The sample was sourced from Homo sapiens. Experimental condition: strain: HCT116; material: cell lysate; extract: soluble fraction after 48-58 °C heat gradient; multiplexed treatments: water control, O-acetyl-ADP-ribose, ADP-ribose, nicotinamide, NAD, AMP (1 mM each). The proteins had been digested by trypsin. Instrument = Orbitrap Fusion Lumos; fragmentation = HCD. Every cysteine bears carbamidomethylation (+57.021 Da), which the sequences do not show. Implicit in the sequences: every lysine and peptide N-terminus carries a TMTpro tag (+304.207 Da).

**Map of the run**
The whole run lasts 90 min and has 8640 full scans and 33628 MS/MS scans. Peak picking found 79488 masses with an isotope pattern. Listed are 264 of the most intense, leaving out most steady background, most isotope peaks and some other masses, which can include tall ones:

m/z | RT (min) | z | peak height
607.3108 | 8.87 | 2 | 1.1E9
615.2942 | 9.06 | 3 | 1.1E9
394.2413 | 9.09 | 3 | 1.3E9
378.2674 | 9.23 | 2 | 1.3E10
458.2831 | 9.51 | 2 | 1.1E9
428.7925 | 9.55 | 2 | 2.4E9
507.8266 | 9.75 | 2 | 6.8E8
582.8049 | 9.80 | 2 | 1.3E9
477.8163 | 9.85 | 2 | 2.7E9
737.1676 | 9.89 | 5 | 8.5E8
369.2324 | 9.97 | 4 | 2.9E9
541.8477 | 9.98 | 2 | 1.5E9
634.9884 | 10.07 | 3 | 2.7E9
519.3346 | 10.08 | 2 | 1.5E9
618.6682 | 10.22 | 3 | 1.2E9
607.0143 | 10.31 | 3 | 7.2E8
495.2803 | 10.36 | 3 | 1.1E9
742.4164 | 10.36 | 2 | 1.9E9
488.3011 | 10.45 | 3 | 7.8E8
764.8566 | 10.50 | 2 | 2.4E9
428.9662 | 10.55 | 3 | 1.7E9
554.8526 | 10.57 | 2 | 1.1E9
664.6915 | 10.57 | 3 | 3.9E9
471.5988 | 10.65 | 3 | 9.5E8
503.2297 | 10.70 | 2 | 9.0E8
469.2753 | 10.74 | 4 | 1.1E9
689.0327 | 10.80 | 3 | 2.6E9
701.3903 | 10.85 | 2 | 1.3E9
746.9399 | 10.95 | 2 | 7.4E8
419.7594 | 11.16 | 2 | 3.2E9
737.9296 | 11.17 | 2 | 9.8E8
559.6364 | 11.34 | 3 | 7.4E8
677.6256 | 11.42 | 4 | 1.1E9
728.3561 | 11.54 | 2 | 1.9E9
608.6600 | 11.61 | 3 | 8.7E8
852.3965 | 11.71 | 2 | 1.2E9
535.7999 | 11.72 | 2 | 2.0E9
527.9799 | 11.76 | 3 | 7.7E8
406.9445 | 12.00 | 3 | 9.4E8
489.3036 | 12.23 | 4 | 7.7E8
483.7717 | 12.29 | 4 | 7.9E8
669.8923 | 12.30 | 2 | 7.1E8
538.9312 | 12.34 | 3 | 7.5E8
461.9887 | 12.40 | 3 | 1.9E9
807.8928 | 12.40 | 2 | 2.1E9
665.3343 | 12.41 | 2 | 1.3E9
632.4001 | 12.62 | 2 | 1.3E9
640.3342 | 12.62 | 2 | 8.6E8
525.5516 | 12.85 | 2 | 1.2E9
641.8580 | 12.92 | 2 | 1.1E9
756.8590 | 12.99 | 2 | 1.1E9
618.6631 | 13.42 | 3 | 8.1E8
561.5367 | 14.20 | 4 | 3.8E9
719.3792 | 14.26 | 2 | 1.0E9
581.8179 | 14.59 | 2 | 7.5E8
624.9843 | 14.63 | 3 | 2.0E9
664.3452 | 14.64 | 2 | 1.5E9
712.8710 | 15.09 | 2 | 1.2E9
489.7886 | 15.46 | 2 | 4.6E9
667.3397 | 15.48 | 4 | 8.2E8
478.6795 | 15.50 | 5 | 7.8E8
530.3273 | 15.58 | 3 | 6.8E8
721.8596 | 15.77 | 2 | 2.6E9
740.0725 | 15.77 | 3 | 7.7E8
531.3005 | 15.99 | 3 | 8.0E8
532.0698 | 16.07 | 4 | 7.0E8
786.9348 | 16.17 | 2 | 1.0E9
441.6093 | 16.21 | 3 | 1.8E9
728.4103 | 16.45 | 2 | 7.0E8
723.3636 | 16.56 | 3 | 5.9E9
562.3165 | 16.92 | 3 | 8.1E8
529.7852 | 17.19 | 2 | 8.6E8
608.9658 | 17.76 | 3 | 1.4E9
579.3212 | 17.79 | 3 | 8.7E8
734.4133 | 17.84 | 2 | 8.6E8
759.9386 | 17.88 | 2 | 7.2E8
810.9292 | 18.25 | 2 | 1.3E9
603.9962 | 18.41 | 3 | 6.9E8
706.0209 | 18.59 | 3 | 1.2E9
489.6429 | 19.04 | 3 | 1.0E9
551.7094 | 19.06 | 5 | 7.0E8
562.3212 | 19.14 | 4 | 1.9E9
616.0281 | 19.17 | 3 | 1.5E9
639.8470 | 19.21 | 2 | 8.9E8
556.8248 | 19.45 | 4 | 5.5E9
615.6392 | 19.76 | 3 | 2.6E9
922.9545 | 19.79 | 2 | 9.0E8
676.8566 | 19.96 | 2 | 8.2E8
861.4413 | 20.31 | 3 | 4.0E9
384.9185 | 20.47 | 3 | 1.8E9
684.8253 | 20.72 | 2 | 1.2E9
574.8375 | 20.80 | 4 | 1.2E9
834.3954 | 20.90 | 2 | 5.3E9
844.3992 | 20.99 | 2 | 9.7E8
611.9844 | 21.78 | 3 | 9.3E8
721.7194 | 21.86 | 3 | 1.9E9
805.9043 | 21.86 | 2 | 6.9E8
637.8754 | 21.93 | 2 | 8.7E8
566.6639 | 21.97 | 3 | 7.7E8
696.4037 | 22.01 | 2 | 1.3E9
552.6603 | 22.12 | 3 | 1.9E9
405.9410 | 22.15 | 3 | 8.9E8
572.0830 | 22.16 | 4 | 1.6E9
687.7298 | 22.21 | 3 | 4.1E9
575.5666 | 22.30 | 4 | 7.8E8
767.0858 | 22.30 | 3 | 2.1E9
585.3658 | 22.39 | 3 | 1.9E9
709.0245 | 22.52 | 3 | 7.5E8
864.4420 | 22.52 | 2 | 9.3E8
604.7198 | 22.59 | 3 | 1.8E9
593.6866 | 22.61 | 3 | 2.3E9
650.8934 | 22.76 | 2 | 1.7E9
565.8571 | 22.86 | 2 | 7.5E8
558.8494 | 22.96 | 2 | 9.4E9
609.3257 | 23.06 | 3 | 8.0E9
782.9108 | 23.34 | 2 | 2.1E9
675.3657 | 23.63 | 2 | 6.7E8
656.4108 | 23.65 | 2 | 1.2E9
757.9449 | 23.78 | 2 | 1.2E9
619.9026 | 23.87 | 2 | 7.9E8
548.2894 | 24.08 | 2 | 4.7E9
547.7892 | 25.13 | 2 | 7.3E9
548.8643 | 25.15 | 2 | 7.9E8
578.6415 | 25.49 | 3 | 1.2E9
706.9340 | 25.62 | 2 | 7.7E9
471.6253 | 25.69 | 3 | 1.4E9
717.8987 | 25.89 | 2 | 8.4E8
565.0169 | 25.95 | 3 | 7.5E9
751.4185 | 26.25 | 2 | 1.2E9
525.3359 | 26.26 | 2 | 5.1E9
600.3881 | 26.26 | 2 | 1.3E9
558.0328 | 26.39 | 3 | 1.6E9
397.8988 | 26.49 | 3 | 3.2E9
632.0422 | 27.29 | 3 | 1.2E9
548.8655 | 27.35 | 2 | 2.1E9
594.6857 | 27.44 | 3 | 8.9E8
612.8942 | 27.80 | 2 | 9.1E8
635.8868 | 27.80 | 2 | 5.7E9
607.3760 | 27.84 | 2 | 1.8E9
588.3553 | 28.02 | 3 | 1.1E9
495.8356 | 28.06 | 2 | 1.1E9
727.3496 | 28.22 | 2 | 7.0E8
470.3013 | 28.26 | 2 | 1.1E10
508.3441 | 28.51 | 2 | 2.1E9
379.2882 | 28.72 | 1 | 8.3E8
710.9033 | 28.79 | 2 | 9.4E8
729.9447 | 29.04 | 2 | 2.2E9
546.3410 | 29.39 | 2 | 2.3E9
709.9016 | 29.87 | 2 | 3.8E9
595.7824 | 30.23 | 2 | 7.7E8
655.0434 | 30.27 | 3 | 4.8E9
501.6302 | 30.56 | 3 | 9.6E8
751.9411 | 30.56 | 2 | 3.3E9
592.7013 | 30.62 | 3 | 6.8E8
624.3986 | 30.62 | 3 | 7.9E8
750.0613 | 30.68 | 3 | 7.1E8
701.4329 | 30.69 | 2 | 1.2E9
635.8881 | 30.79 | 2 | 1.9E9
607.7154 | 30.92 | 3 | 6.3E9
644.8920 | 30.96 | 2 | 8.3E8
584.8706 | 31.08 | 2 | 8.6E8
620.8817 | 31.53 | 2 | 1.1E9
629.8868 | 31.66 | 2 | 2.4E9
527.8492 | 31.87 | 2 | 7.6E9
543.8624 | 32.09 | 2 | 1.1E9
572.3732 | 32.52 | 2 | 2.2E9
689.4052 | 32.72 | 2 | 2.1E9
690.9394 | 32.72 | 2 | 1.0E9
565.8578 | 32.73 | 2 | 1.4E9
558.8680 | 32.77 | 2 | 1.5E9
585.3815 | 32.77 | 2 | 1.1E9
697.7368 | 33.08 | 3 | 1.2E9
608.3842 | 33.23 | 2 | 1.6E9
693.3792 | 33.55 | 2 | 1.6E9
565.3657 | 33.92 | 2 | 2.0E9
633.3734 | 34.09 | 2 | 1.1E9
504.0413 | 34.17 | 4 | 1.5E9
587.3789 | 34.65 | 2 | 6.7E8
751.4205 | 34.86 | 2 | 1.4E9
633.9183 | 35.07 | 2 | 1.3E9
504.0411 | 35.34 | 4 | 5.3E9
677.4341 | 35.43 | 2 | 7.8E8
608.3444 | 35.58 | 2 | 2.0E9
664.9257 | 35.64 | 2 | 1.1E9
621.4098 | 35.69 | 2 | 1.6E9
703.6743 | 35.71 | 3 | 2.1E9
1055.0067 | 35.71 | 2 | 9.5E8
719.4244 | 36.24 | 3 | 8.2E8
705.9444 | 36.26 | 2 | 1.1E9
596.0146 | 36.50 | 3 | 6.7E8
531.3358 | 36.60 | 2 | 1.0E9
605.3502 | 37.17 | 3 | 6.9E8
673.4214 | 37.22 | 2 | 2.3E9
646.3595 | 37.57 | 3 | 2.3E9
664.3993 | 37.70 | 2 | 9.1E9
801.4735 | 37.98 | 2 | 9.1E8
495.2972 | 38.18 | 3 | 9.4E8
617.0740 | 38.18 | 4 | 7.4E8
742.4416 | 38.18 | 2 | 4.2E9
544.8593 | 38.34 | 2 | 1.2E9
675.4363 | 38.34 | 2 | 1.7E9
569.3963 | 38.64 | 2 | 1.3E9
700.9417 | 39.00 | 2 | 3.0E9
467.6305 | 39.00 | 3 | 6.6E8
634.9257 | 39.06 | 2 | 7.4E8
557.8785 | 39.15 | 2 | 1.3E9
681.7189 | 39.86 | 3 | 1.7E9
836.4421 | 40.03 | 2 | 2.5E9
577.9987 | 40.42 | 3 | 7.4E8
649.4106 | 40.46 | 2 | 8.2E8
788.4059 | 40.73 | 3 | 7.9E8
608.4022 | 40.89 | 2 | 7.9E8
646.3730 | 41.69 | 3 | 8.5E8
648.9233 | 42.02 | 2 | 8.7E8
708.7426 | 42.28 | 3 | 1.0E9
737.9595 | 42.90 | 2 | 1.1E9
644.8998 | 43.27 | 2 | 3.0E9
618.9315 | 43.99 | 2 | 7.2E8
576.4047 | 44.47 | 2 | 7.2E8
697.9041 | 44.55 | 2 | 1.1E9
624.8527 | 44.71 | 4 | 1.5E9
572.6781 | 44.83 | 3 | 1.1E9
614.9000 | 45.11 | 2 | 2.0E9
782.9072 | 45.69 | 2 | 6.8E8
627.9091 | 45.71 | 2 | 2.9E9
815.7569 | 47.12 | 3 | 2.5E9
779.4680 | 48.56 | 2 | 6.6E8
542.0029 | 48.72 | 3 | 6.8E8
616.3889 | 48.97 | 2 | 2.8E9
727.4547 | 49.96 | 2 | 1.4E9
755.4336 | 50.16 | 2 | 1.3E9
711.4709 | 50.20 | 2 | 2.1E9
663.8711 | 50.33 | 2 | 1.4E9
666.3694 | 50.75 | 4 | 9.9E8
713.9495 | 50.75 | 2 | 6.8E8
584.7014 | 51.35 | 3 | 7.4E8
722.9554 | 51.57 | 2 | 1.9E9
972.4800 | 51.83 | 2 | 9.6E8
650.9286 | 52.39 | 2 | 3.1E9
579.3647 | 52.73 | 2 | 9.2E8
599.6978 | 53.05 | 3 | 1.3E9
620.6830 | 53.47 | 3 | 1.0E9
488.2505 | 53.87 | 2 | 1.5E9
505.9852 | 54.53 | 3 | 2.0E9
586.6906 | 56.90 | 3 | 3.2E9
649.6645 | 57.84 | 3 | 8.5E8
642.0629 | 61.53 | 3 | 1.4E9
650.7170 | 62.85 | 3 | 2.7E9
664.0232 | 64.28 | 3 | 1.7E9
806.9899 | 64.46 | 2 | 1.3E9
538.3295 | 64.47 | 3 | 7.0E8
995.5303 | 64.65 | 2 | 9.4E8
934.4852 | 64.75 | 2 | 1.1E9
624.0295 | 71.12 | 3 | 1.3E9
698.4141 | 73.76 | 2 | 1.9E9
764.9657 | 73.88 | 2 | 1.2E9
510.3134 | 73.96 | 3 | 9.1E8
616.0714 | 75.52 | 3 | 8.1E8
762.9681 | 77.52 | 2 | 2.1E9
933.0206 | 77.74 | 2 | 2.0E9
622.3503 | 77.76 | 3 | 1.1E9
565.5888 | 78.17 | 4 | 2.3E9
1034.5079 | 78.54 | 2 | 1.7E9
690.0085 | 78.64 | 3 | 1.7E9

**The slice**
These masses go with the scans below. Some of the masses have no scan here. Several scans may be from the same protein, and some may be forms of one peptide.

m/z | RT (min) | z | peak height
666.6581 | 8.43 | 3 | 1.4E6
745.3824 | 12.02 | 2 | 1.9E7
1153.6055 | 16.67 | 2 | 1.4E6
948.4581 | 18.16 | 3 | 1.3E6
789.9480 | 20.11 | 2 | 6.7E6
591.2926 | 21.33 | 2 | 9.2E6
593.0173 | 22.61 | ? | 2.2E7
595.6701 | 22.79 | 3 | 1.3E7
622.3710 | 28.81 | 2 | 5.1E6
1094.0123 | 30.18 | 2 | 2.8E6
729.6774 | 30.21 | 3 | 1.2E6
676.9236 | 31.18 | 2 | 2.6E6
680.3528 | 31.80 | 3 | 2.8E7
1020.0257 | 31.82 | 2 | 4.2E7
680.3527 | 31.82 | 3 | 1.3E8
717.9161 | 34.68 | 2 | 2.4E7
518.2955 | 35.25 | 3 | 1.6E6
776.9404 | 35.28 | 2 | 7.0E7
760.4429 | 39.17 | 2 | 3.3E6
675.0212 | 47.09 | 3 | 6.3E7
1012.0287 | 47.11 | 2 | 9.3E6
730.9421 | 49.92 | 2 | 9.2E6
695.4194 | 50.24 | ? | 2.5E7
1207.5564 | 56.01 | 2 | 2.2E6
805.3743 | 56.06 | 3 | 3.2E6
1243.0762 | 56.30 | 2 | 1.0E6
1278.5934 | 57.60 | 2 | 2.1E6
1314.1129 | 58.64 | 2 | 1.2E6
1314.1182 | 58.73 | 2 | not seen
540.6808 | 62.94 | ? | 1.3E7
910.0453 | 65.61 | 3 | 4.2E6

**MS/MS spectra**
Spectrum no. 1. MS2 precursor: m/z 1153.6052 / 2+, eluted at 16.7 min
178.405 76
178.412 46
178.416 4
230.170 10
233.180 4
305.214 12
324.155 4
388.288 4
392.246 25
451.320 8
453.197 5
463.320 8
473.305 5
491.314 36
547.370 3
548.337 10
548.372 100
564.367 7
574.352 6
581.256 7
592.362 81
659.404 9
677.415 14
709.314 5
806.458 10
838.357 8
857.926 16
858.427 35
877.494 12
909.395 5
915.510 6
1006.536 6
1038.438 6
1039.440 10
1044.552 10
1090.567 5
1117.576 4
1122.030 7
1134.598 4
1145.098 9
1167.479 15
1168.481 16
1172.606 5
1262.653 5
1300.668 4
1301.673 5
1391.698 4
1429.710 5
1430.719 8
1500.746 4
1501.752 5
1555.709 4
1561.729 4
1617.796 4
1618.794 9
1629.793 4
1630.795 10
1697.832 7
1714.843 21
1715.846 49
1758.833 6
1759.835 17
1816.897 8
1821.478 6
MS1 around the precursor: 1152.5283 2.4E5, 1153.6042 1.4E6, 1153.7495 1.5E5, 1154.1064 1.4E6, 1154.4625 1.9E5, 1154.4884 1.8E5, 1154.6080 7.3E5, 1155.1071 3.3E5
Best hit: SVTPPEEQQEAEEPK
Match confidence: almost certain, 99%
From: M-phase inducer phosphatase 2 (CDC25B, P30305)
Peak identities:
548.372 y(2)
592.362 b(3)
491.314 b(2)
392.246 b(1)
1714.843 y(12)
857.926 y(12)++
677.415 y(3)
877.494 y(5)
305.214 tag ion
806.458 y(4)
1044.552 b(7)
1145.098 precursor-NH3++
659.404 y(3)-H2O
463.320 a(2)
1430.719 b(10) 13C
451.320 y(1)
564.367 a(3)
1697.832 y(12)-NH3
581.256 internal PPEEQ
1758.833 b(13)
574.352 b(3)-H2O
915.510 b(6)
1006.536 y(6)
1429.710 b(10)
473.305 b(2)-H2O
1301.673 b(9) 13C
1501.752 b(11) 13C
1172.606 b(8)
709.314 internal PPEEQQ
453.197 internal PPEE
1262.653 y(8)
1134.598 y(7)
1391.698 y(9)
1300.668 b(9)
1500.746 b(11)
1629.793 b(12)
1617.796 y(11)
324.155 internal PPE
1117.576 y(7)-NH3

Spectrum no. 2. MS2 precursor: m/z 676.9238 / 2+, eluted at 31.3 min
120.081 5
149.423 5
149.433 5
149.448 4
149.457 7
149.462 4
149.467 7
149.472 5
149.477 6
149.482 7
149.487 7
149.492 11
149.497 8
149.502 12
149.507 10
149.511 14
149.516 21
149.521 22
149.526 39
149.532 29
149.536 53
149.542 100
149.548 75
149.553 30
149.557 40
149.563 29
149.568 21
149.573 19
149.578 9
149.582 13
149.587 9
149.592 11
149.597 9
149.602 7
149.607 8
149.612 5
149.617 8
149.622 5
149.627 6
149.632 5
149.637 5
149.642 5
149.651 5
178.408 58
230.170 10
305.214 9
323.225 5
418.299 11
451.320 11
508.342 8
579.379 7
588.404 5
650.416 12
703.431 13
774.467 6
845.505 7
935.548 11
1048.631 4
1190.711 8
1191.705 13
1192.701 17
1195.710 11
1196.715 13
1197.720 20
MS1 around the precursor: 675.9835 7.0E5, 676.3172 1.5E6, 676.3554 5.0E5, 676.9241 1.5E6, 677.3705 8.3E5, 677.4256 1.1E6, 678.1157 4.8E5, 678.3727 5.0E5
Best hit: LGLDAAGK
Match confidence: more likely than not, 80%
From: ADP-ribosylation factor 6 (ARF6, P62330), if the peptide is right
Peak identities:
703.431 b(4)
650.416 y(4)
935.548 y(7)
451.320 y(1)
418.299 b(1)
305.214 tag ion
508.342 y(2)
845.505 b(6)
579.379 y(3)
774.467 b(5)
588.404 b(3)

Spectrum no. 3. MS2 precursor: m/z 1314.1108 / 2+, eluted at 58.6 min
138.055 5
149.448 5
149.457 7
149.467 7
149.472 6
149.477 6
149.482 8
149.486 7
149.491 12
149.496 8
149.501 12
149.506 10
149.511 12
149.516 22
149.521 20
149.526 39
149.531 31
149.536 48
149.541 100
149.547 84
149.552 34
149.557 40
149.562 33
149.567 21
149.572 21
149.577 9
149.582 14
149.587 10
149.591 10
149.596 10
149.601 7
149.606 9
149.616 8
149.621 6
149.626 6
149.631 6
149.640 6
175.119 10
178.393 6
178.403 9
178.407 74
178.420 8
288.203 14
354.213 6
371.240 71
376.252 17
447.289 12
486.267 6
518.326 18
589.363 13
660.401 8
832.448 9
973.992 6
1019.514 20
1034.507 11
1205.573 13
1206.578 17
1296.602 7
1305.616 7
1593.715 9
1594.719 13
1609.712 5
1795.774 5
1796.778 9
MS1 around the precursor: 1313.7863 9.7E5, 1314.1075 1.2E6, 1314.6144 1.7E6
Best hit: AAAAAGDSDSWDADAFSVEDPVR
Match confidence: almost certain, 99%
From: Eukaryotic translation initiation factor 3 subunit J (EIF3J, O75822)
Peak identities:
371.240 y(3)
1019.514 y(9)
518.326 b(3)
1206.578 y(11) 13C
376.252 b(1)
589.363 b(4)
1205.573 y(11)
1594.719 y(14) 13C
447.289 b(2)
1034.507 b(9)
175.119 y(1)
832.448 b(7)
1796.778 y(16) 13C
1593.715 y(14)
660.401 b(5)
486.267 y(4)
354.213 y(3)-NH3
1795.774 y(16)

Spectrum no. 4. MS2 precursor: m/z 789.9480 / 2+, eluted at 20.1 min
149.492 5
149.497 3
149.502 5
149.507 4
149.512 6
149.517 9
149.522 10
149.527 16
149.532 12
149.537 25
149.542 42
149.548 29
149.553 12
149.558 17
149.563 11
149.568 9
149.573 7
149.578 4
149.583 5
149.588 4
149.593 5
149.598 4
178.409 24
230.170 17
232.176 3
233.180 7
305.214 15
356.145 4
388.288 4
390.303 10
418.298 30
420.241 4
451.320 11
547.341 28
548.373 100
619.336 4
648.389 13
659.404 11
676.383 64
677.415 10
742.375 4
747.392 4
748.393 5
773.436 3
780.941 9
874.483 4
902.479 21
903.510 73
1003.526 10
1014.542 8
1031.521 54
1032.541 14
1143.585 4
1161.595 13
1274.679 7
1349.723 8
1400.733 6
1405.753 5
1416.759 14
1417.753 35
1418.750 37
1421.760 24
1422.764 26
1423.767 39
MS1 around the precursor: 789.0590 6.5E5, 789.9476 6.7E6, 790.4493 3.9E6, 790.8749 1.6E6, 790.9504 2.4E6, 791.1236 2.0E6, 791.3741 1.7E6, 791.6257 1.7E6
Best hit: LEEPEEPK
Match confidence: almost certain, 99%
From: Eukaryotic translation initiation factor 3 subunit J (EIF3J, O75822)
Peak identities:
548.373 y(2)
903.510 y(5)
676.383 b(3)
1031.521 b(6)
418.298 b(1)
547.341 b(2)
902.479 b(5)
305.214 tag ion
1161.595 y(7)
648.389 a(3)
451.320 y(1)
659.404 y(3)-H2O
677.415 y(3)
390.303 a(1)
1003.526 a(6)
780.941 precursor-H2O++
1014.542 y(6)-H2O
1143.585 y(7)-H2O
356.145 internal EEP
874.483 a(5)
773.436 b(4)

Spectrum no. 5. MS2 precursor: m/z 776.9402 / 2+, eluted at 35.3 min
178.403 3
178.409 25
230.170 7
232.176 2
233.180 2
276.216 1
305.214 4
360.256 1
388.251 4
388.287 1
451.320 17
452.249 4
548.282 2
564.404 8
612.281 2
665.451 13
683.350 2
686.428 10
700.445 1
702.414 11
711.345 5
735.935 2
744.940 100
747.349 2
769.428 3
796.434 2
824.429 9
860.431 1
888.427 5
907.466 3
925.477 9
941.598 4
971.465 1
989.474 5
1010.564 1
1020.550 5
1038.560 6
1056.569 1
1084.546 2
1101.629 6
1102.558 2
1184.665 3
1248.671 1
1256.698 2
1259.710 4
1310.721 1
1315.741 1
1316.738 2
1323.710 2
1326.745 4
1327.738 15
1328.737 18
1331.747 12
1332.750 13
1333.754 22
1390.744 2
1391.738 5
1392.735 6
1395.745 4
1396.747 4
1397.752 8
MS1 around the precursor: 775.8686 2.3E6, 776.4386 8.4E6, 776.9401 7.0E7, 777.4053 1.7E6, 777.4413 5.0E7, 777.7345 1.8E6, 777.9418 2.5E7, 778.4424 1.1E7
Best hit: M(+15.99)CYLTIK
Match confidence: almost certain, 98%
From: Coatomer subunit gamma-1 (COPG1, Q9Y678) (or a close relative)
Peak identities:
744.940 precursor-CH4SO++
451.320 y(1)
665.451 y(3)
824.429 b(4)-CH4SO
925.477 b(5)-CH4SO
564.404 y(2)
1038.560 b(6)-CH4SO
1101.629 y(6)
711.345 b(3)-CH4SO
888.427 b(4)
989.474 b(5)
941.598 y(5)
452.249 b(1)
305.214 tag ion
1102.558 b(6)
548.282 b(2)-CH4SO
1084.546 b(6)-H2O
747.349 a(3)
612.281 b(2)
971.465 b(5)-H2O
860.431 a(4)

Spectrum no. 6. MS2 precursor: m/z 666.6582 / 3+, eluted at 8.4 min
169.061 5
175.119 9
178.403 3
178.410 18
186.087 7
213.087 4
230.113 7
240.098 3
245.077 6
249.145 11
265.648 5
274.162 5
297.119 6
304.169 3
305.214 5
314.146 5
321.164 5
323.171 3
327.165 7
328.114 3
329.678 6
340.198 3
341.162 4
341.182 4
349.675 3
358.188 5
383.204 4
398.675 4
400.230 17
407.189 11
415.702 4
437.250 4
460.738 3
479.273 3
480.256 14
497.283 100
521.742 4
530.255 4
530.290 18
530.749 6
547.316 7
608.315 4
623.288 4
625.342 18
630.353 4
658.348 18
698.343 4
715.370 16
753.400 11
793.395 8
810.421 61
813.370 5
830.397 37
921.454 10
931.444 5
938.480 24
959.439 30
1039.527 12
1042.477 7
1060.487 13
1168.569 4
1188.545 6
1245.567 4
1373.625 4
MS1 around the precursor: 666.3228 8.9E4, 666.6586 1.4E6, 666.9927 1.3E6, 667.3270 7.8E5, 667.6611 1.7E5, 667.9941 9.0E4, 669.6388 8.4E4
Best hit: E(-18.01)NQGDETQGQQPPQR
Match confidence: highly likely, 85%
From: Y-box-binding protein 1 (YBX1, P67809)
Peak identities:
497.283 y(4)
810.421 y(7)
830.397 b(5)
959.439 b(6)
938.480 y(8)
625.342 y(5)
530.290 b(2)
658.348 b(3)
400.230 y(3)
715.370 b(4)
480.256 y(4)-NH3
1060.487 b(7)
1039.527 y(9)
249.145 y(4)++
753.400 y(6)
921.454 y(8)-NH3
175.119 y(1)
793.395 y(7)-NH3
186.087 internal QG
230.113 internal TQ
1042.477 b(7)-H2O
1188.545 b(8)
245.077 internal DE
305.214 tag ion
931.444 a(6)
813.370 b(5)-NH3
314.146 internal QGQ
1373.625 b(10)
630.353 a(3)
608.315 y(5)-NH3
1245.567 b(9)
1168.569 y(10)
698.343 b(4)-NH3
383.204 y(3)-NH3
323.171 internal QPP
479.273 y(4)-H2O

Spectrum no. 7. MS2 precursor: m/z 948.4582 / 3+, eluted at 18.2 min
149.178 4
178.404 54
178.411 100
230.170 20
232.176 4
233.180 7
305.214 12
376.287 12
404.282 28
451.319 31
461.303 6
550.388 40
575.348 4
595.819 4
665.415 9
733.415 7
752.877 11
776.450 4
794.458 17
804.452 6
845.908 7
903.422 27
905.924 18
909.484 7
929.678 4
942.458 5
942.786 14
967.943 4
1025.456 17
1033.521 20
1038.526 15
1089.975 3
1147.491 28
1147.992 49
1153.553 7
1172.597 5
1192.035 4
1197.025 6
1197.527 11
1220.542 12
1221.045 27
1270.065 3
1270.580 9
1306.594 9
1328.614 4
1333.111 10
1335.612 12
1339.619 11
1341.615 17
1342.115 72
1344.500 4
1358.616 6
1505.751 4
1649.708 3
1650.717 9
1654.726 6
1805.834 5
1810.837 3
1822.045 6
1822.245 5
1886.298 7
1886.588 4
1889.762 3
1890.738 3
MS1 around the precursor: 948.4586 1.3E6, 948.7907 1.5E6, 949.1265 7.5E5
Best hit: VGGGGTAGGDRWEGEDEDEDVK
Match confidence: almost certain, 99%
From: Eukaryotic translation initiation factor 3 subunit J (EIF3J, O75822)
Peak identities:
1147.992 b(20)++ 13C
550.388 y(2)
451.319 y(1)
1147.491 b(20)++
404.282 b(1)
1221.045 y(21)++ 13C
903.422 b(16)++
1033.521 b(10)
905.924 y(12)++
794.458 y(4)
1025.456 b(18)++
1038.526 y(6)
942.786 precursor-NH3+++
376.287 a(1)
1220.542 y(21)++
305.214 tag ion
1197.527 b(21)++ 13C
752.877 b(13)++
1339.619 y(9)
665.415 y(3)
733.415 b(6)
909.484 y(5)
1153.553 y(7)
845.908 b(15)++
1197.025 b(21)++
804.452 b(7)
1654.726 y(11)
461.303 b(2)
942.458 precursor-H2O+++
1172.597 b(11)-NH3
1805.834 b(16)
575.348 b(4)
967.943 b(17)++
776.450 y(4)-H2O
1192.035 y(20)++
1810.837 y(12)
1089.975 b(19)++

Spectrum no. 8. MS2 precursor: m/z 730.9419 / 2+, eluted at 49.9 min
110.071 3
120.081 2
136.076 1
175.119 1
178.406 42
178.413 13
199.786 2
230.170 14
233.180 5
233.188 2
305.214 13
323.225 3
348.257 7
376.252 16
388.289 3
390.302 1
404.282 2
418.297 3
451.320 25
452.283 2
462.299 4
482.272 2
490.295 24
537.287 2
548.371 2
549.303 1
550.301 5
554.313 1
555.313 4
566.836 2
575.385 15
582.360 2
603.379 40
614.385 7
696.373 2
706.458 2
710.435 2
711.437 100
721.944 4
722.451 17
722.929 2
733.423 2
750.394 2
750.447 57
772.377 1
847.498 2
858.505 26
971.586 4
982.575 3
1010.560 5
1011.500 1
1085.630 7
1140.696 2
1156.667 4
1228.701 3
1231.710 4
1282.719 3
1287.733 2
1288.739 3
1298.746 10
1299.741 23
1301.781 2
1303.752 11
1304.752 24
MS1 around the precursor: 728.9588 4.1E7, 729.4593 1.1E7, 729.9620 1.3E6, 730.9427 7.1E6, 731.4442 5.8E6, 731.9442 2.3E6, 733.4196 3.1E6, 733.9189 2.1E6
Best hit: ANLFPYK
Match confidence: highly likely, 85%
Other contenders: ANIFPYK (less likely, 10%)
From: Inorganic pyrophosphatase (PPA1, Q15181) (or a close relative)
Peak identities under the best match:
711.437 y(3)
750.447 b(4)
603.379 b(3)
858.505 y(4)
451.320 y(1)
490.295 b(2)
722.451 a(4)
376.252 b(1)
575.385 a(3)
305.214 tag ion
1085.630 y(6)
614.385 y(2)
348.257 a(1)
1010.560 b(6)
971.586 y(5)
462.299 a(2)
982.575 a(6)
120.081 immonium F
733.423 b(4)-NH3
847.498 b(5)
136.076 immonium Y

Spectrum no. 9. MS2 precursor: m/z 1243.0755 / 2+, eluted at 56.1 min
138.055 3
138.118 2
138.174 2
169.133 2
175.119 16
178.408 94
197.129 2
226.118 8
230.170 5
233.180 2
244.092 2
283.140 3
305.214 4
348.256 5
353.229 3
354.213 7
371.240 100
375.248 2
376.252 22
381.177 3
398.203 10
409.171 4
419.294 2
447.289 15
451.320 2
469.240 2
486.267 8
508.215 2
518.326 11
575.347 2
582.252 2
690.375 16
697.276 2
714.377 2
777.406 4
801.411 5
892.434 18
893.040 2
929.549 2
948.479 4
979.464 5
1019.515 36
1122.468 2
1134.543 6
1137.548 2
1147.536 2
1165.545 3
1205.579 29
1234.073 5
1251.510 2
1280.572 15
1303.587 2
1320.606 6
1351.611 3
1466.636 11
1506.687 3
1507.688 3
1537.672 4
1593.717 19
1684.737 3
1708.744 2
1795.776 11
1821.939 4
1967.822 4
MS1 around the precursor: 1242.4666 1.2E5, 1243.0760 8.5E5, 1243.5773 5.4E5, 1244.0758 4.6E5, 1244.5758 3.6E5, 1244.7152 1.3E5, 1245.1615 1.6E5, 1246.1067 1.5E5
Against scan 3, this peptide measures about 142.07 Da lighter. The peaks in common include that scan's b(3), y(1), y(3), y(4), y(9), y(11), y(14) and y(16). Shifted by that mass: that scan's b(7) to 690.375 (b(5) here), b(9) to 892.434 (b(7) here).
Best hit: AAAGDSDSWDADAFSVEDPVR
Match confidence: almost certain, 99%
From: Eukaryotic translation initiation factor 3 subunit J (EIF3J, O75822)
Peak identities:
371.240 y(3)
1019.515 y(9)
1205.579 y(11)
376.252 b(1)
1593.717 y(14)
892.434 b(7)
175.119 y(1)
690.375 b(5)
1280.572 b(10)
447.289 b(2)
1795.776 y(16)
1466.636 b(12)
518.326 b(3)
486.267 y(4)
354.213 y(3)-NH3
1134.543 y(10)
1320.606 y(12)
348.256 a(1)
979.464 b(8)
801.411 y(7)
1234.073 precursor-H2O++
1537.672 b(13)
1967.822 y(18)
305.214 tag ion
948.479 y(8)
777.406 b(6)
1684.737 b(14)
1507.688 y(13) 13C
1506.687 y(13)
1165.545 b(9)
353.229 y(3)-H2O
1351.611 b(11)
714.377 y(6)
1708.744 y(15)
169.133 internal PV-CO
1147.536 b(9)-H2O
419.294 a(2)
244.092 internal AGD
575.347 b(4)
1303.587 y(12)-NH3
197.129 internal PV
469.240 y(4)-NH3
1137.548 a(9)

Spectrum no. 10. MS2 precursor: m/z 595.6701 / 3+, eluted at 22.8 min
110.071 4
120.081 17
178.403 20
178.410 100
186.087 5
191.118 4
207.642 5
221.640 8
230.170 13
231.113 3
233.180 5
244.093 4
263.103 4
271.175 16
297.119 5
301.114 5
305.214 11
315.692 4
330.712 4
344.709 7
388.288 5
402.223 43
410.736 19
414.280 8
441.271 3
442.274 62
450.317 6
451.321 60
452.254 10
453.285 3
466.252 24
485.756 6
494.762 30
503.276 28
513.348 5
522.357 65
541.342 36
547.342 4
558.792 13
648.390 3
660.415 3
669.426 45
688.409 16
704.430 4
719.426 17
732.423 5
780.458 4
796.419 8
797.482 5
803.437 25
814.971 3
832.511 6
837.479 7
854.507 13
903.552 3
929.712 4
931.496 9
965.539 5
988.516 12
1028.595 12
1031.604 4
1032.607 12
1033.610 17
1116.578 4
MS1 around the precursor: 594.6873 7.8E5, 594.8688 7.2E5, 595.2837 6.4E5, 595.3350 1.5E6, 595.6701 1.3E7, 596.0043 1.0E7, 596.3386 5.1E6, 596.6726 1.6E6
Best hit: HVFDQGQFAK
Match confidence: almost certain, 99%
From: Heat shock factor protein 1 (HSF1, Q00613)
Peak identities:
522.357 y(2)
442.274 b(1)
451.321 y(1)
669.426 y(3)
402.223 b(4)++
541.342 b(2)
494.762 b(6)++
803.437 b(4)
466.252 b(5)++
120.081 immonium F
688.409 b(3)
271.175 b(2)++
558.792 b(7)++
854.507 y(5)
988.516 b(6)
305.214 tag ion
931.496 b(5)
221.640 b(1)++
414.280 a(1)
344.709 b(3)++
837.479 y(5)-NH3
485.756 b(6)-H2O++
301.114 internal DQG
965.539 y(6)-NH3
513.348 a(2)
797.482 y(4)
186.087 internal QG
263.103 internal FD
1116.578 b(7)
780.458 y(4)-NH3
244.093 internal DQ
110.071 immonium H
660.415 a(3)

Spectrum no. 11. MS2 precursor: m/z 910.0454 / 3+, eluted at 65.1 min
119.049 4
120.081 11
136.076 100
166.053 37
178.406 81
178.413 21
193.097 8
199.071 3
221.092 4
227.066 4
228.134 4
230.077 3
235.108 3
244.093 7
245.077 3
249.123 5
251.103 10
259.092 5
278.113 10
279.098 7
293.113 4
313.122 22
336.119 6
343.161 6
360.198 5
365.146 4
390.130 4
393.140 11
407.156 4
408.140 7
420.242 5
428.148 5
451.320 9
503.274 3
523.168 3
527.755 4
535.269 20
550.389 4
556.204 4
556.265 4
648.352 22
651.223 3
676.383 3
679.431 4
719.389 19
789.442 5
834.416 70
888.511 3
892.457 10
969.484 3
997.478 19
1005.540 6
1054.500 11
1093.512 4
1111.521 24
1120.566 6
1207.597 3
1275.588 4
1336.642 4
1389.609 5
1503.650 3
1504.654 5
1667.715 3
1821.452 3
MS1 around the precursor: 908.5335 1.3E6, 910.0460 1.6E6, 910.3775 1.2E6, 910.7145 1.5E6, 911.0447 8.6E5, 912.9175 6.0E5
Best hit: DDLADYGGYDGGYVQDYEDFM(+15.99)
Match confidence: almost certain, 99%
From: Eukaryotic translation initiation factor 3 subunit J (EIF3J, O75822)
Peak identities:
136.076 immonium Y
834.416 b(5)
166.053 y(1)
1111.521 b(8)
648.352 b(3)
313.122 y(2)
535.269 b(2)
719.389 b(4)
997.478 b(6)
1054.500 b(7)
393.140 internal DYGG
120.081 immonium F
251.103 internal DY-CO
278.113 internal YGG
193.097 internal YG-CO
244.093 internal QD
408.140 internal DYE
279.098 internal DY
336.119 internal DYG
343.161 internal VQD
1389.609 b(10)
1504.654 b(12) 13C
420.242 b(1)
249.123 y(2)-CH4SO
428.148 y(3)
293.113 internal YE
1093.512 b(8)-H2O
227.066 internal ED-H2O
228.134 internal VQ
407.156 internal QDY
221.092 internal YG
390.130 internal DYE-H2O
523.168 internal DYED
1503.650 b(12)
230.077 internal DGG
245.077 internal ED
969.484 a(6)

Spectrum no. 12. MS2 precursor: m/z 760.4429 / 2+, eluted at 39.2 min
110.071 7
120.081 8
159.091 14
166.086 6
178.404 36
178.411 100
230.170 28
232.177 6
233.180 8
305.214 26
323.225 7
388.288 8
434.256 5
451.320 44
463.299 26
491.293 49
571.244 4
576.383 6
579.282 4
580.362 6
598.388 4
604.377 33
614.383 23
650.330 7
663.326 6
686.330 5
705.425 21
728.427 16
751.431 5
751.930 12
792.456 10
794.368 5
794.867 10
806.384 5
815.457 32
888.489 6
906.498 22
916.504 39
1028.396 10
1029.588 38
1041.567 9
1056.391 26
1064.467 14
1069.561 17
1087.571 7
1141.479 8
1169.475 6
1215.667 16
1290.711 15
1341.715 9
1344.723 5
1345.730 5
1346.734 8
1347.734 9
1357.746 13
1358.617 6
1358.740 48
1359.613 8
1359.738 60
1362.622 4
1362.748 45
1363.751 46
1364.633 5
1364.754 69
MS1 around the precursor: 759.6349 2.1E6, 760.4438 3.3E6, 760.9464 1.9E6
Best hit: WLTSNYK
Match confidence: almost certain, 99%
From: ADP-ribosylation factor 6 (ARF6, P62330)
Peak identities:
491.293 b(1)
451.320 y(1)
916.504 y(5)
1029.588 y(6)
604.377 b(2)
815.457 y(4)
305.214 tag ion
463.299 a(1)
614.383 y(2)
906.498 b(5)
705.425 b(3)
1069.561 b(6)
728.427 y(3)
159.091 immonium W
751.930 precursor-NH3++
792.456 b(4)
1041.567 a(6)
576.383 a(2)
888.489 b(5)-H2O
751.431 precursor-H2O++

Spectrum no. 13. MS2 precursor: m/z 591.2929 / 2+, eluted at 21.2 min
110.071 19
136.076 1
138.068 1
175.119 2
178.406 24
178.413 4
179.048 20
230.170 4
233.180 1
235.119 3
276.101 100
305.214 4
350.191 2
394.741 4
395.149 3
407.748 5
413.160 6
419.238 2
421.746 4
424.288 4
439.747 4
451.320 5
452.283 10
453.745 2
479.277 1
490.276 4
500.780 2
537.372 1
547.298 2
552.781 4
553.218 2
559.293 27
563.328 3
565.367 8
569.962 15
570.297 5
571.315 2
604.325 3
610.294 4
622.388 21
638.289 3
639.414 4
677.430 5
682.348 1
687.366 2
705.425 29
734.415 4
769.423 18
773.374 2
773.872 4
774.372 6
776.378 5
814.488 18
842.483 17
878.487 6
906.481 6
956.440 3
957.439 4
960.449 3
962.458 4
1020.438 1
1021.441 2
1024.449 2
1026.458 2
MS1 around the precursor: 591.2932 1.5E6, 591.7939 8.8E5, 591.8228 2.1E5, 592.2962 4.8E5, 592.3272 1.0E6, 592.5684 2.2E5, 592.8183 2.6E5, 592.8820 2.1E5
Best hit: FLGM(+15.99)HPC
Match confidence: almost certain, 99%
From: Coatomer subunit gamma-1 (COPG1, Q9Y678)
Peak identities:
276.101 y(2)
705.425 b(4)-CH4SO
559.293 precursor-CH4SO++
622.388 b(3)
179.048 y(1)
110.071 immonium H
769.423 b(4)
842.483 b(5)-CH4SO
452.283 b(1)
565.367 b(2)
906.481 b(5)
878.487 a(5)
413.160 y(3)
424.288 a(1)
305.214 tag ion
235.119 internal HP
395.149 y(3)-H2O
453.745 b(5)++
553.218 y(5)-CH4SO
537.372 a(2)

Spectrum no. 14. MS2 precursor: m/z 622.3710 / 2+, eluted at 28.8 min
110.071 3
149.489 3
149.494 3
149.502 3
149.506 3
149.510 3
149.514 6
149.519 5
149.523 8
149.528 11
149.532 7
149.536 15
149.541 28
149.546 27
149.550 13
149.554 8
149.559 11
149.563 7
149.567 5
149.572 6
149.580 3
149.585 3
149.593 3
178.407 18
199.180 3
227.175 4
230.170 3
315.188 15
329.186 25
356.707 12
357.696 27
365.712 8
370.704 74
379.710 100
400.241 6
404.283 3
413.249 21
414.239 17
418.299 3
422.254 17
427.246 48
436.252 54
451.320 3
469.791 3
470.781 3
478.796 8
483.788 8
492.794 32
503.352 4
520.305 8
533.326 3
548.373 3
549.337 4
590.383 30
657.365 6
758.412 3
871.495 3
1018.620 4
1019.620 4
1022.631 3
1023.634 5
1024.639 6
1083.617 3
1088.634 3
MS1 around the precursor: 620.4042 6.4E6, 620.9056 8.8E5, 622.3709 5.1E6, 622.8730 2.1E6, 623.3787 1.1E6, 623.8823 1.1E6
Best hit: NTHTLLLAG
Match confidence: almost certain, 98%
From: Coatomer subunit gamma-1 (COPG1, Q9Y678)
Peak identities:
379.710 b(4)++
370.704 b(4)-H2O++
436.252 b(5)++
427.246 b(5)-H2O++
492.794 b(6)++
413.249 y(8)++
483.788 b(6)-H2O++
520.305 b(2)
657.365 b(3)
227.175 internal LL
549.337 b(7)++
758.412 b(4)
110.071 immonium H
871.495 b(5)
199.180 internal LL-CO

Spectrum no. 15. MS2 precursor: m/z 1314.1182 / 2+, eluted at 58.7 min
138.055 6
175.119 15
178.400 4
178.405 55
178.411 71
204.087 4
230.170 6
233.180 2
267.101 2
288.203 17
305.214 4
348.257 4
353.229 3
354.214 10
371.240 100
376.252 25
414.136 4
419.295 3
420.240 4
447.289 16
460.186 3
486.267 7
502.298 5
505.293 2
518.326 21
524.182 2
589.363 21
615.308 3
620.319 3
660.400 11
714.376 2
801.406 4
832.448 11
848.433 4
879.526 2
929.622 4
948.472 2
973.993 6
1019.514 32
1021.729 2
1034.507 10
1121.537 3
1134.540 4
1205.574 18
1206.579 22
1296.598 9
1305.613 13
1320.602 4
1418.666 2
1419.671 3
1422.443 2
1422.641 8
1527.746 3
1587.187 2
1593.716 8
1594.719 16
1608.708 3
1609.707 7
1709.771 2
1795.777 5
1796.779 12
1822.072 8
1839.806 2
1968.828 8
The same precursor as scan 3 and at about the same time. Shared peaks include scan 3's b(9), y(1), y(3), y(4), y(9), y(11), y(14) and y(16).
Best hit: AAAAAGDSDSWDADAFSVEDPVR
Match confidence: almost certain, 99%
From: Eukaryotic translation initiation factor 3 subunit J (EIF3J, O75822)
Peak identities:
371.240 y(3)
1019.514 y(9)
376.252 b(1)
1206.579 y(11) 13C
589.363 b(4)
518.326 b(3)
1205.574 y(11)
447.289 b(2)
175.119 y(1)
832.448 b(7)
660.400 b(5)
354.214 y(3)-NH3
1034.507 b(9)
1593.716 y(14)
1422.641 b(12)
486.267 y(4)
1795.777 y(16)
801.406 y(7)
1134.540 y(10)
1320.602 y(12)
348.257 a(1)
305.214 tag ion
1608.708 b(14)
615.308 y(5)
419.295 a(2)
460.186 internal SWDA
353.229 y(3)-H2O
1121.537 b(10)
948.472 y(8)
714.376 y(6)

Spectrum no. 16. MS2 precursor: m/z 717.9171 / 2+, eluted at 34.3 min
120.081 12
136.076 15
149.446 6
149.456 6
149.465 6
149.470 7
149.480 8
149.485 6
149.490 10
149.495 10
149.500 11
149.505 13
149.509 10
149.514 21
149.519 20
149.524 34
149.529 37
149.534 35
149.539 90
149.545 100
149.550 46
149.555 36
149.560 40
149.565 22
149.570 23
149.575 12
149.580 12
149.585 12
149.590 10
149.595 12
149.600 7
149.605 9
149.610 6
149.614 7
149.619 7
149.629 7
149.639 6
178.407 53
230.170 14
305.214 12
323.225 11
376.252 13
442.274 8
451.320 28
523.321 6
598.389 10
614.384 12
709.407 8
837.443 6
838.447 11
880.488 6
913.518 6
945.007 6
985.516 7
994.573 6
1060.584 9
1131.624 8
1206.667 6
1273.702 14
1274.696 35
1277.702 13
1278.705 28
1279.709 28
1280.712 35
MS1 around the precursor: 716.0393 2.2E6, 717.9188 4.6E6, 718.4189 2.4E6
Best hit: AFNAEFK
Match confidence: about even, 50%
From: Inorganic pyrophosphatase (PPA1, Q15181), if the peptide is right
Peak identities:
451.320 y(1)
376.252 b(1)
120.081 immonium F
305.214 tag ion
598.389 y(2)
709.407 precursor-NH3++
837.443 b(5)
523.321 b(2)

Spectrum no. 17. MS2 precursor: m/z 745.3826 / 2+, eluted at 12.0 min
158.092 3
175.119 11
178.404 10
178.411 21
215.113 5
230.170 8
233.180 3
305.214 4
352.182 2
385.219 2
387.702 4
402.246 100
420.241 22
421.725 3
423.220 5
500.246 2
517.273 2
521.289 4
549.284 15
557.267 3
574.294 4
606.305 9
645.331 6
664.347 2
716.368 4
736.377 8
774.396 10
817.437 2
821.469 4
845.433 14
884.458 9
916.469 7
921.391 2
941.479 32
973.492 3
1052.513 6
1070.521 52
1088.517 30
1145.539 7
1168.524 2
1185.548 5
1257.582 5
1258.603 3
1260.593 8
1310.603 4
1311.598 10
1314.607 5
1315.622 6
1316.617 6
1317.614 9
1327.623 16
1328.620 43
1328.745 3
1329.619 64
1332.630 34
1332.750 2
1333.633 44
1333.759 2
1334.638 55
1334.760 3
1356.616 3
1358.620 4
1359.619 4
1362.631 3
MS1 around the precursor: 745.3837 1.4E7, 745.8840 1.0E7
Best hit: DEGPAAAGDGLGR
Match confidence: almost certain, 99%
From: Solute carrier family 12 member 2 (SLC12A2, P55011)
Peak identities:
402.246 y(4)
1070.521 y(12)
941.479 y(11)
1088.517 b(9)
420.241 b(1)
549.284 b(2)
845.433 b(6)
175.119 y(1)
774.396 b(5)
606.305 b(3)
884.458 y(10)
736.377 precursor-H2O++
916.469 b(7)
1145.539 b(10)
1052.513 y(12)-H2O
645.331 y(7)
215.113 y(2)-NH3
574.294 y(6)
521.289 a(2)
716.368 y(8)
305.214 tag ion
158.092 y(1)-NH3
557.267 y(6)-NH3
973.492 b(8)
385.219 y(4)-NH3
817.437 a(6)
517.273 y(5)
500.246 y(5)-NH3

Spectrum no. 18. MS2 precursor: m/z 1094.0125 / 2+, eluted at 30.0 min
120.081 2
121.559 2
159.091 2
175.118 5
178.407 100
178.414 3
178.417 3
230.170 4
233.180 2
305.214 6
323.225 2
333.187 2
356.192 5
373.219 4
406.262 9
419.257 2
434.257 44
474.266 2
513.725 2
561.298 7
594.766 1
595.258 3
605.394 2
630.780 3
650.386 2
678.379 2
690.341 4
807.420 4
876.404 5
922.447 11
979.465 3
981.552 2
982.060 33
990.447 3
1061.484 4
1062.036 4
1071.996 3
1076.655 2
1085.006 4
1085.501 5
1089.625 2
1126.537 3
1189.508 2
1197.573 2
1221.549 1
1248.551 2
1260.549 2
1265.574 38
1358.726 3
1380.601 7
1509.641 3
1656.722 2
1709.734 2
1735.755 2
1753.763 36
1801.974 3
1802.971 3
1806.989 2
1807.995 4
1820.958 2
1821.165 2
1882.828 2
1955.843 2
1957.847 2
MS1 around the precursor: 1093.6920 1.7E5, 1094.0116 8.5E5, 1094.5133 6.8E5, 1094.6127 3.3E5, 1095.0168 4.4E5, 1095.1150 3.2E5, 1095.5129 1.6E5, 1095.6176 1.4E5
Best hit: EPFEDGFANGEESTPTR
Match confidence: almost certain, 99%
From: Solute carrier family 12 member 2 (SLC12A2, P55011)
Peak identities:
434.257 b(1)
1265.574 y(12)
1753.763 y(16)
922.447 b(5)
406.262 a(1)
1380.601 y(13)
561.298 y(5)
305.214 tag ion
1085.501 precursor-NH3++
876.404 y(8)
356.192 y(3)-NH3
175.118 y(1)
807.420 b(4)
373.219 y(3)
690.341 y(6)
1061.484 y(10)
1085.006 precursor-H2O++
1509.641 y(14)
990.447 y(9)
979.465 b(6)
1126.537 b(7)
678.379 b(3)
1735.755 y(16)-H2O
1197.573 b(8)
650.386 a(3)
474.266 y(4)
1248.551 y(12)-NH3
1656.722 y(15)
120.081 immonium F

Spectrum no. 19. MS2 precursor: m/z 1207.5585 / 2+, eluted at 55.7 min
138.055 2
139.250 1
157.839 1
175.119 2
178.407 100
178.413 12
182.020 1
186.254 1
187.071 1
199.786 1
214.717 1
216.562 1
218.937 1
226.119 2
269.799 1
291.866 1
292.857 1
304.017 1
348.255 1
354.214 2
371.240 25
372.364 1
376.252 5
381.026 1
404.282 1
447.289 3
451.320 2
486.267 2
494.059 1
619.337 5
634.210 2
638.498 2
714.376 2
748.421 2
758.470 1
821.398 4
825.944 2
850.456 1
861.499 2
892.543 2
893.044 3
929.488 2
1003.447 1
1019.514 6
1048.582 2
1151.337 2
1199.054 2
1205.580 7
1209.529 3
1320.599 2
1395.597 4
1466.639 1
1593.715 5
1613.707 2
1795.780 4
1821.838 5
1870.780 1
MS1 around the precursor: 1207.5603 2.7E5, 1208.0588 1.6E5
Relative to scan 9, the neutral mass is about 71.03 Da lighter. The peaks in common include that scan's y(3), y(4), y(6), y(9), y(11), y(12), y(14) and y(16). Moved by the same mass: scan 9's b(5) to 619.337 (b(4) here), b(7) to 821.398 (b(6) here), b(10) to 1209.529 (b(9) here), b(12) to 1395.597 (b(11) here), b(13) to 1466.639 (b(12) here).
Best hit: AAGDSDSWDADAFSVEDPVR
Match confidence: almost certain, 99%
From: Eukaryotic translation initiation factor 3 subunit J (EIF3J, O75822)
Peak identities:
371.240 y(3)
1205.580 y(11)
1019.514 y(9)
376.252 b(1)
619.337 b(4)
1593.715 y(14)
821.398 b(6)
1395.597 b(11)
1795.780 y(16)
447.289 b(2)
1209.529 b(9)
354.214 y(3)-NH3
714.376 y(6)
175.119 y(1)
1320.599 y(12)
1199.054 precursor-NH3++
486.267 y(4)
1613.707 b(13)
1466.639 b(12)
348.255 a(1)

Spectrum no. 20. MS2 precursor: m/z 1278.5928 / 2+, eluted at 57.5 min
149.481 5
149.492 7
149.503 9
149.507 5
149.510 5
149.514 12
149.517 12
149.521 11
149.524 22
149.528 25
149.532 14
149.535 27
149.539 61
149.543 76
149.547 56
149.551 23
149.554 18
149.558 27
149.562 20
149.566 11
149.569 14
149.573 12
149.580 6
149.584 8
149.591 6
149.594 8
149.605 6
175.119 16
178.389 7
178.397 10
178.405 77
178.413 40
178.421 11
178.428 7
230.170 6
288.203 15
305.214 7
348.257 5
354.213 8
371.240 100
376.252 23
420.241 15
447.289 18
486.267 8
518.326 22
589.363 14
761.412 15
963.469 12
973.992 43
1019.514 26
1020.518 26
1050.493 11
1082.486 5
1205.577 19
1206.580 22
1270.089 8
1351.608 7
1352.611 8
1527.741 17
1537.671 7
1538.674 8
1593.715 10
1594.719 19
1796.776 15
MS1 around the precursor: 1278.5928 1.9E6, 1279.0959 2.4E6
Against scan 9, the neutral mass is about 71.03 Da heavier. The peaks in common include that scan's b(2), b(3), y(1), y(3), y(4), y(9), y(11) and y(14). Shifted by that mass: scan 9's b(5) to 761.412 (b(6) here), b(7) to 963.469 (b(8) here), b(8) to 1050.493 (b(9) here), b(10) to 1351.608 (b(11) here), b(12) to 1537.671 (b(13) here).
Best hit: AAAAGDSDSWDADAFSVEDPVR
Match confidence: almost certain, 99%
From: Eukaryotic translation initiation factor 3 subunit J (EIF3J, O75822)
Peak identities:
371.240 y(3)
1020.518 y(9) 13C
1019.514 y(9)
376.252 b(1)
518.326 b(3)
1206.580 y(11) 13C
1594.719 y(14) 13C
1205.577 y(11)
447.289 b(2)
175.119 y(1)
761.412 b(6)
589.363 b(4)
963.469 b(8)
1050.493 b(9)
1593.715 y(14)
354.213 y(3)-NH3
1270.089 precursor-NH3++
1352.611 b(11) 13C
486.267 y(4)
1538.674 b(13) 13C
1351.608 b(11)
1537.671 b(13)
305.214 tag ion
348.257 a(1)

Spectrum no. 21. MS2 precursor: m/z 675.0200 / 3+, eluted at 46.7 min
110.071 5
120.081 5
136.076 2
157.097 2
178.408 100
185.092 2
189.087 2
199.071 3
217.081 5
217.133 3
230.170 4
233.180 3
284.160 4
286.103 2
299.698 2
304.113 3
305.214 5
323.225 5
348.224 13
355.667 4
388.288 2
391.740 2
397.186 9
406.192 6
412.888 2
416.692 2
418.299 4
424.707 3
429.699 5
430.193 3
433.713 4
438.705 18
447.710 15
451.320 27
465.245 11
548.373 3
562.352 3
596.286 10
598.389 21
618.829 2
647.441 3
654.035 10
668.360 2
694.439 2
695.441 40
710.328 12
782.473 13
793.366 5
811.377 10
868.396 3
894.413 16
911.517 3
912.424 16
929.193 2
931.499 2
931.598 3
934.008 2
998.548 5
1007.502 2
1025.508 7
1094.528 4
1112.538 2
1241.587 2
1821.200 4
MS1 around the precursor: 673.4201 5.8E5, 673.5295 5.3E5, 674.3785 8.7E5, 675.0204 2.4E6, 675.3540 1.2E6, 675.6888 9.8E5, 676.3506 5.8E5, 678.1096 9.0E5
Best hit: CMNTTLSESPFK
Match confidence: almost certain, 99%
From: Inorganic pyrophosphatase (PPA1, Q15181)
Peak identities:
695.441 y(3)
451.320 y(1)
598.389 y(2)
894.413 b(5)-H2O
912.424 b(5)
782.473 y(4)
348.224 y(3)++
710.328 b(3)
465.245 b(1)
811.377 b(4)
596.286 b(2)
1025.508 b(6)
217.081 internal SE
998.548 y(6)
120.081 immonium F
305.214 tag ion
793.366 b(4)-H2O
1094.528 b(7)-H2O
304.113 internal SES
199.071 internal SE-H2O
911.517 y(5)
1007.502 b(6)-H2O
185.092 internal SP
1112.538 b(7)
391.740 y(4)++
1241.587 b(8)
189.087 internal SE-CO
286.103 internal SES-H2O
157.097 internal SP-CO
299.698 y(2)++

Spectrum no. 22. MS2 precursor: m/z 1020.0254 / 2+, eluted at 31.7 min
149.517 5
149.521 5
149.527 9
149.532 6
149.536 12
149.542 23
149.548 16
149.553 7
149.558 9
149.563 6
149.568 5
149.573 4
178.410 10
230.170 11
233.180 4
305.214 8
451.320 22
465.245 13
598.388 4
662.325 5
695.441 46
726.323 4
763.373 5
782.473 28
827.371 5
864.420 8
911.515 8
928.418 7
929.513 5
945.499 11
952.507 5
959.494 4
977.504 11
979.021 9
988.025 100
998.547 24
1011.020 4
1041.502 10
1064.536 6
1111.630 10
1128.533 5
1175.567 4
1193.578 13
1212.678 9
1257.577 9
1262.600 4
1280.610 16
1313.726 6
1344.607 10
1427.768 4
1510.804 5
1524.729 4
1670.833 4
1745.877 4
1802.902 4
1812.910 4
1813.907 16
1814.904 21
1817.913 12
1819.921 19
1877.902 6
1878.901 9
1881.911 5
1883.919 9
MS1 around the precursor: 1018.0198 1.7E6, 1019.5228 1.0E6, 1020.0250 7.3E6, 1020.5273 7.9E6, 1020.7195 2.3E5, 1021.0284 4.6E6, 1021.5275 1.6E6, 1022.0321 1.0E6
Compared with scan 21, this peptide measures about 16.00 Da heavier. Recurring here: scan 21's b(1), y(1), y(2), y(3), y(4), y(5) and y(6). Shifted by that mass: scan 21's b(3) to 726.323, b(4) to 827.371, b(5) to 928.418, b(6) to 1041.502, b(7) to 1128.533.
Best hit: CM(+15.99)NTTLSESPFK
Match confidence: almost certain, 99%
From: Inorganic pyrophosphatase (PPA1, Q15181)
Peak identities:
988.025 precursor-CH4SO++
695.441 y(3)
782.473 y(4)
998.547 y(6)
451.320 y(1)
1280.610 b(9)-CH4SO
465.245 b(1)
1193.578 b(8)-CH4SO
977.504 b(6)-CH4SO
1111.630 y(7)
1344.607 b(9)
1041.502 b(6)
1257.577 b(8)
1212.678 y(8)
864.420 b(5)-CH4SO
305.214 tag ion
911.515 y(5)
928.418 b(5)
1064.536 b(7)-CH4SO
1313.726 y(9)
827.371 b(4)
763.373 b(4)-CH4SO
662.325 b(3)-CH4SO
1128.533 b(7)
1510.804 y(11)-CH4SO
1524.729 b(11)-CH4SO
1427.768 y(10)
1011.020 precursor-H2O++
726.323 b(3)
598.388 y(2)

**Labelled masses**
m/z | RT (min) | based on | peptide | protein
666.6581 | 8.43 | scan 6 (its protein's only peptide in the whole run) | E(-18.01)NQGDETQGQQPPQR | YBX1 (rests on one peptide)
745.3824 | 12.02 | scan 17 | DEGPAAAGDGLGR | SLC12A2
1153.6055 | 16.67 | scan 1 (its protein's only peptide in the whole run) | SVTPPEEQQEAEEPK | CDC25B (rests on one peptide)
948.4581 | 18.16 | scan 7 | VGGGGTAGGDRWEGEDEDEDVK | EIF3J
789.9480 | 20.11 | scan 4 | LEEPEEPK | EIF3J
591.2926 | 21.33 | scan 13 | FLGM(+15.99)HPC | COPG1
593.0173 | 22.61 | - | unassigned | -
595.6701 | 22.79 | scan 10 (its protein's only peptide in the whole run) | HVFDQGQFAK | HSF1 (rests on one peptide)
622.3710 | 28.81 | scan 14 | NTHTLLLAG | COPG1
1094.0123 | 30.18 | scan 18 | EPFEDGFANGEESTPTR | SLC12A2
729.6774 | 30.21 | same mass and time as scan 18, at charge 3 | EPFEDGFANGEESTPTR | SLC12A2
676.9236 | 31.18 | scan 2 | LGLDAAGK (uncertain) | ARF6, if the peptide is right
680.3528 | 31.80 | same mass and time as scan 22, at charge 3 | CM(+15.99)NTTLSESPFK | PPA1
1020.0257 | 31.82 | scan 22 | CM(+15.99)NTTLSESPFK | PPA1
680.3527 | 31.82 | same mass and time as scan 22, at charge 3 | CM(+15.99)NTTLSESPFK | PPA1
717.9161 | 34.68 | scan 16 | AFNAEFK (uncertain) | PPA1, if the peptide is right
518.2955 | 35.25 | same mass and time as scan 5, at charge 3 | M(+15.99)CYLTIK | COPG1 (or a close relative)
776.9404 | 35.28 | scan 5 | M(+15.99)CYLTIK | COPG1 (or a close relative)
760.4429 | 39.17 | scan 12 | WLTSNYK | ARF6
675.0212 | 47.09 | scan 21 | CMNTTLSESPFK | PPA1
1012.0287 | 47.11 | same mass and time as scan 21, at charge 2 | CMNTTLSESPFK | PPA1
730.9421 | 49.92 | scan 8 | ANLFPYK | PPA1 (or a close relative)
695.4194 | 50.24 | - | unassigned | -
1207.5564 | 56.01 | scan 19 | AAGDSDSWDADAFSVEDPVR | EIF3J
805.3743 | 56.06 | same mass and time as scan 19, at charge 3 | AAGDSDSWDADAFSVEDPVR | EIF3J
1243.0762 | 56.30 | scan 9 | AAAGDSDSWDADAFSVEDPVR | EIF3J
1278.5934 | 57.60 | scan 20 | AAAAGDSDSWDADAFSVEDPVR | EIF3J
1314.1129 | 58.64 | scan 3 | AAAAAGDSDSWDADAFSVEDPVR | EIF3J
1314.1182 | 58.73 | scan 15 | AAAAAGDSDSWDADAFSVEDPVR | EIF3J
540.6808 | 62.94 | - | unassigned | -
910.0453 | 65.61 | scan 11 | DDLADYGGYDGGYVQDYEDFM(+15.99) | EIF3J

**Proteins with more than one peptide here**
- Scans 3, 4, 7, 9, 11, 15, 19 and 20: 7 peptides of Eukaryotic translation initiation factor 3 subunit J (EIF3J, O75822). These scans cover residues 4-26, 28-49, 99-106 and 238-258 of its 258 residues.
- Scans 5, 13 and 14: 3 peptides of Coatomer subunit gamma-1 (COPG1, Q9Y678). These scans cover residues 87-93, 807-813 and 824-832 of its 874 residues. 1 of the peptides could also come from a close relative.
- Scans 8, 21 and 22: 2 peptides of Inorganic pyrophosphatase (PPA1, Q15181). These scans cover residues 82-88 and 242-253 of its 289 residues. 1 of the peptides could also come from a close relative. Scan 16 may belong here too.
- Scans 17 and 18: 2 peptides of Solute carrier family 12 member 2 (SLC12A2, P55011). These scans cover residues 58-70 and 253-269 of its 1212 residues.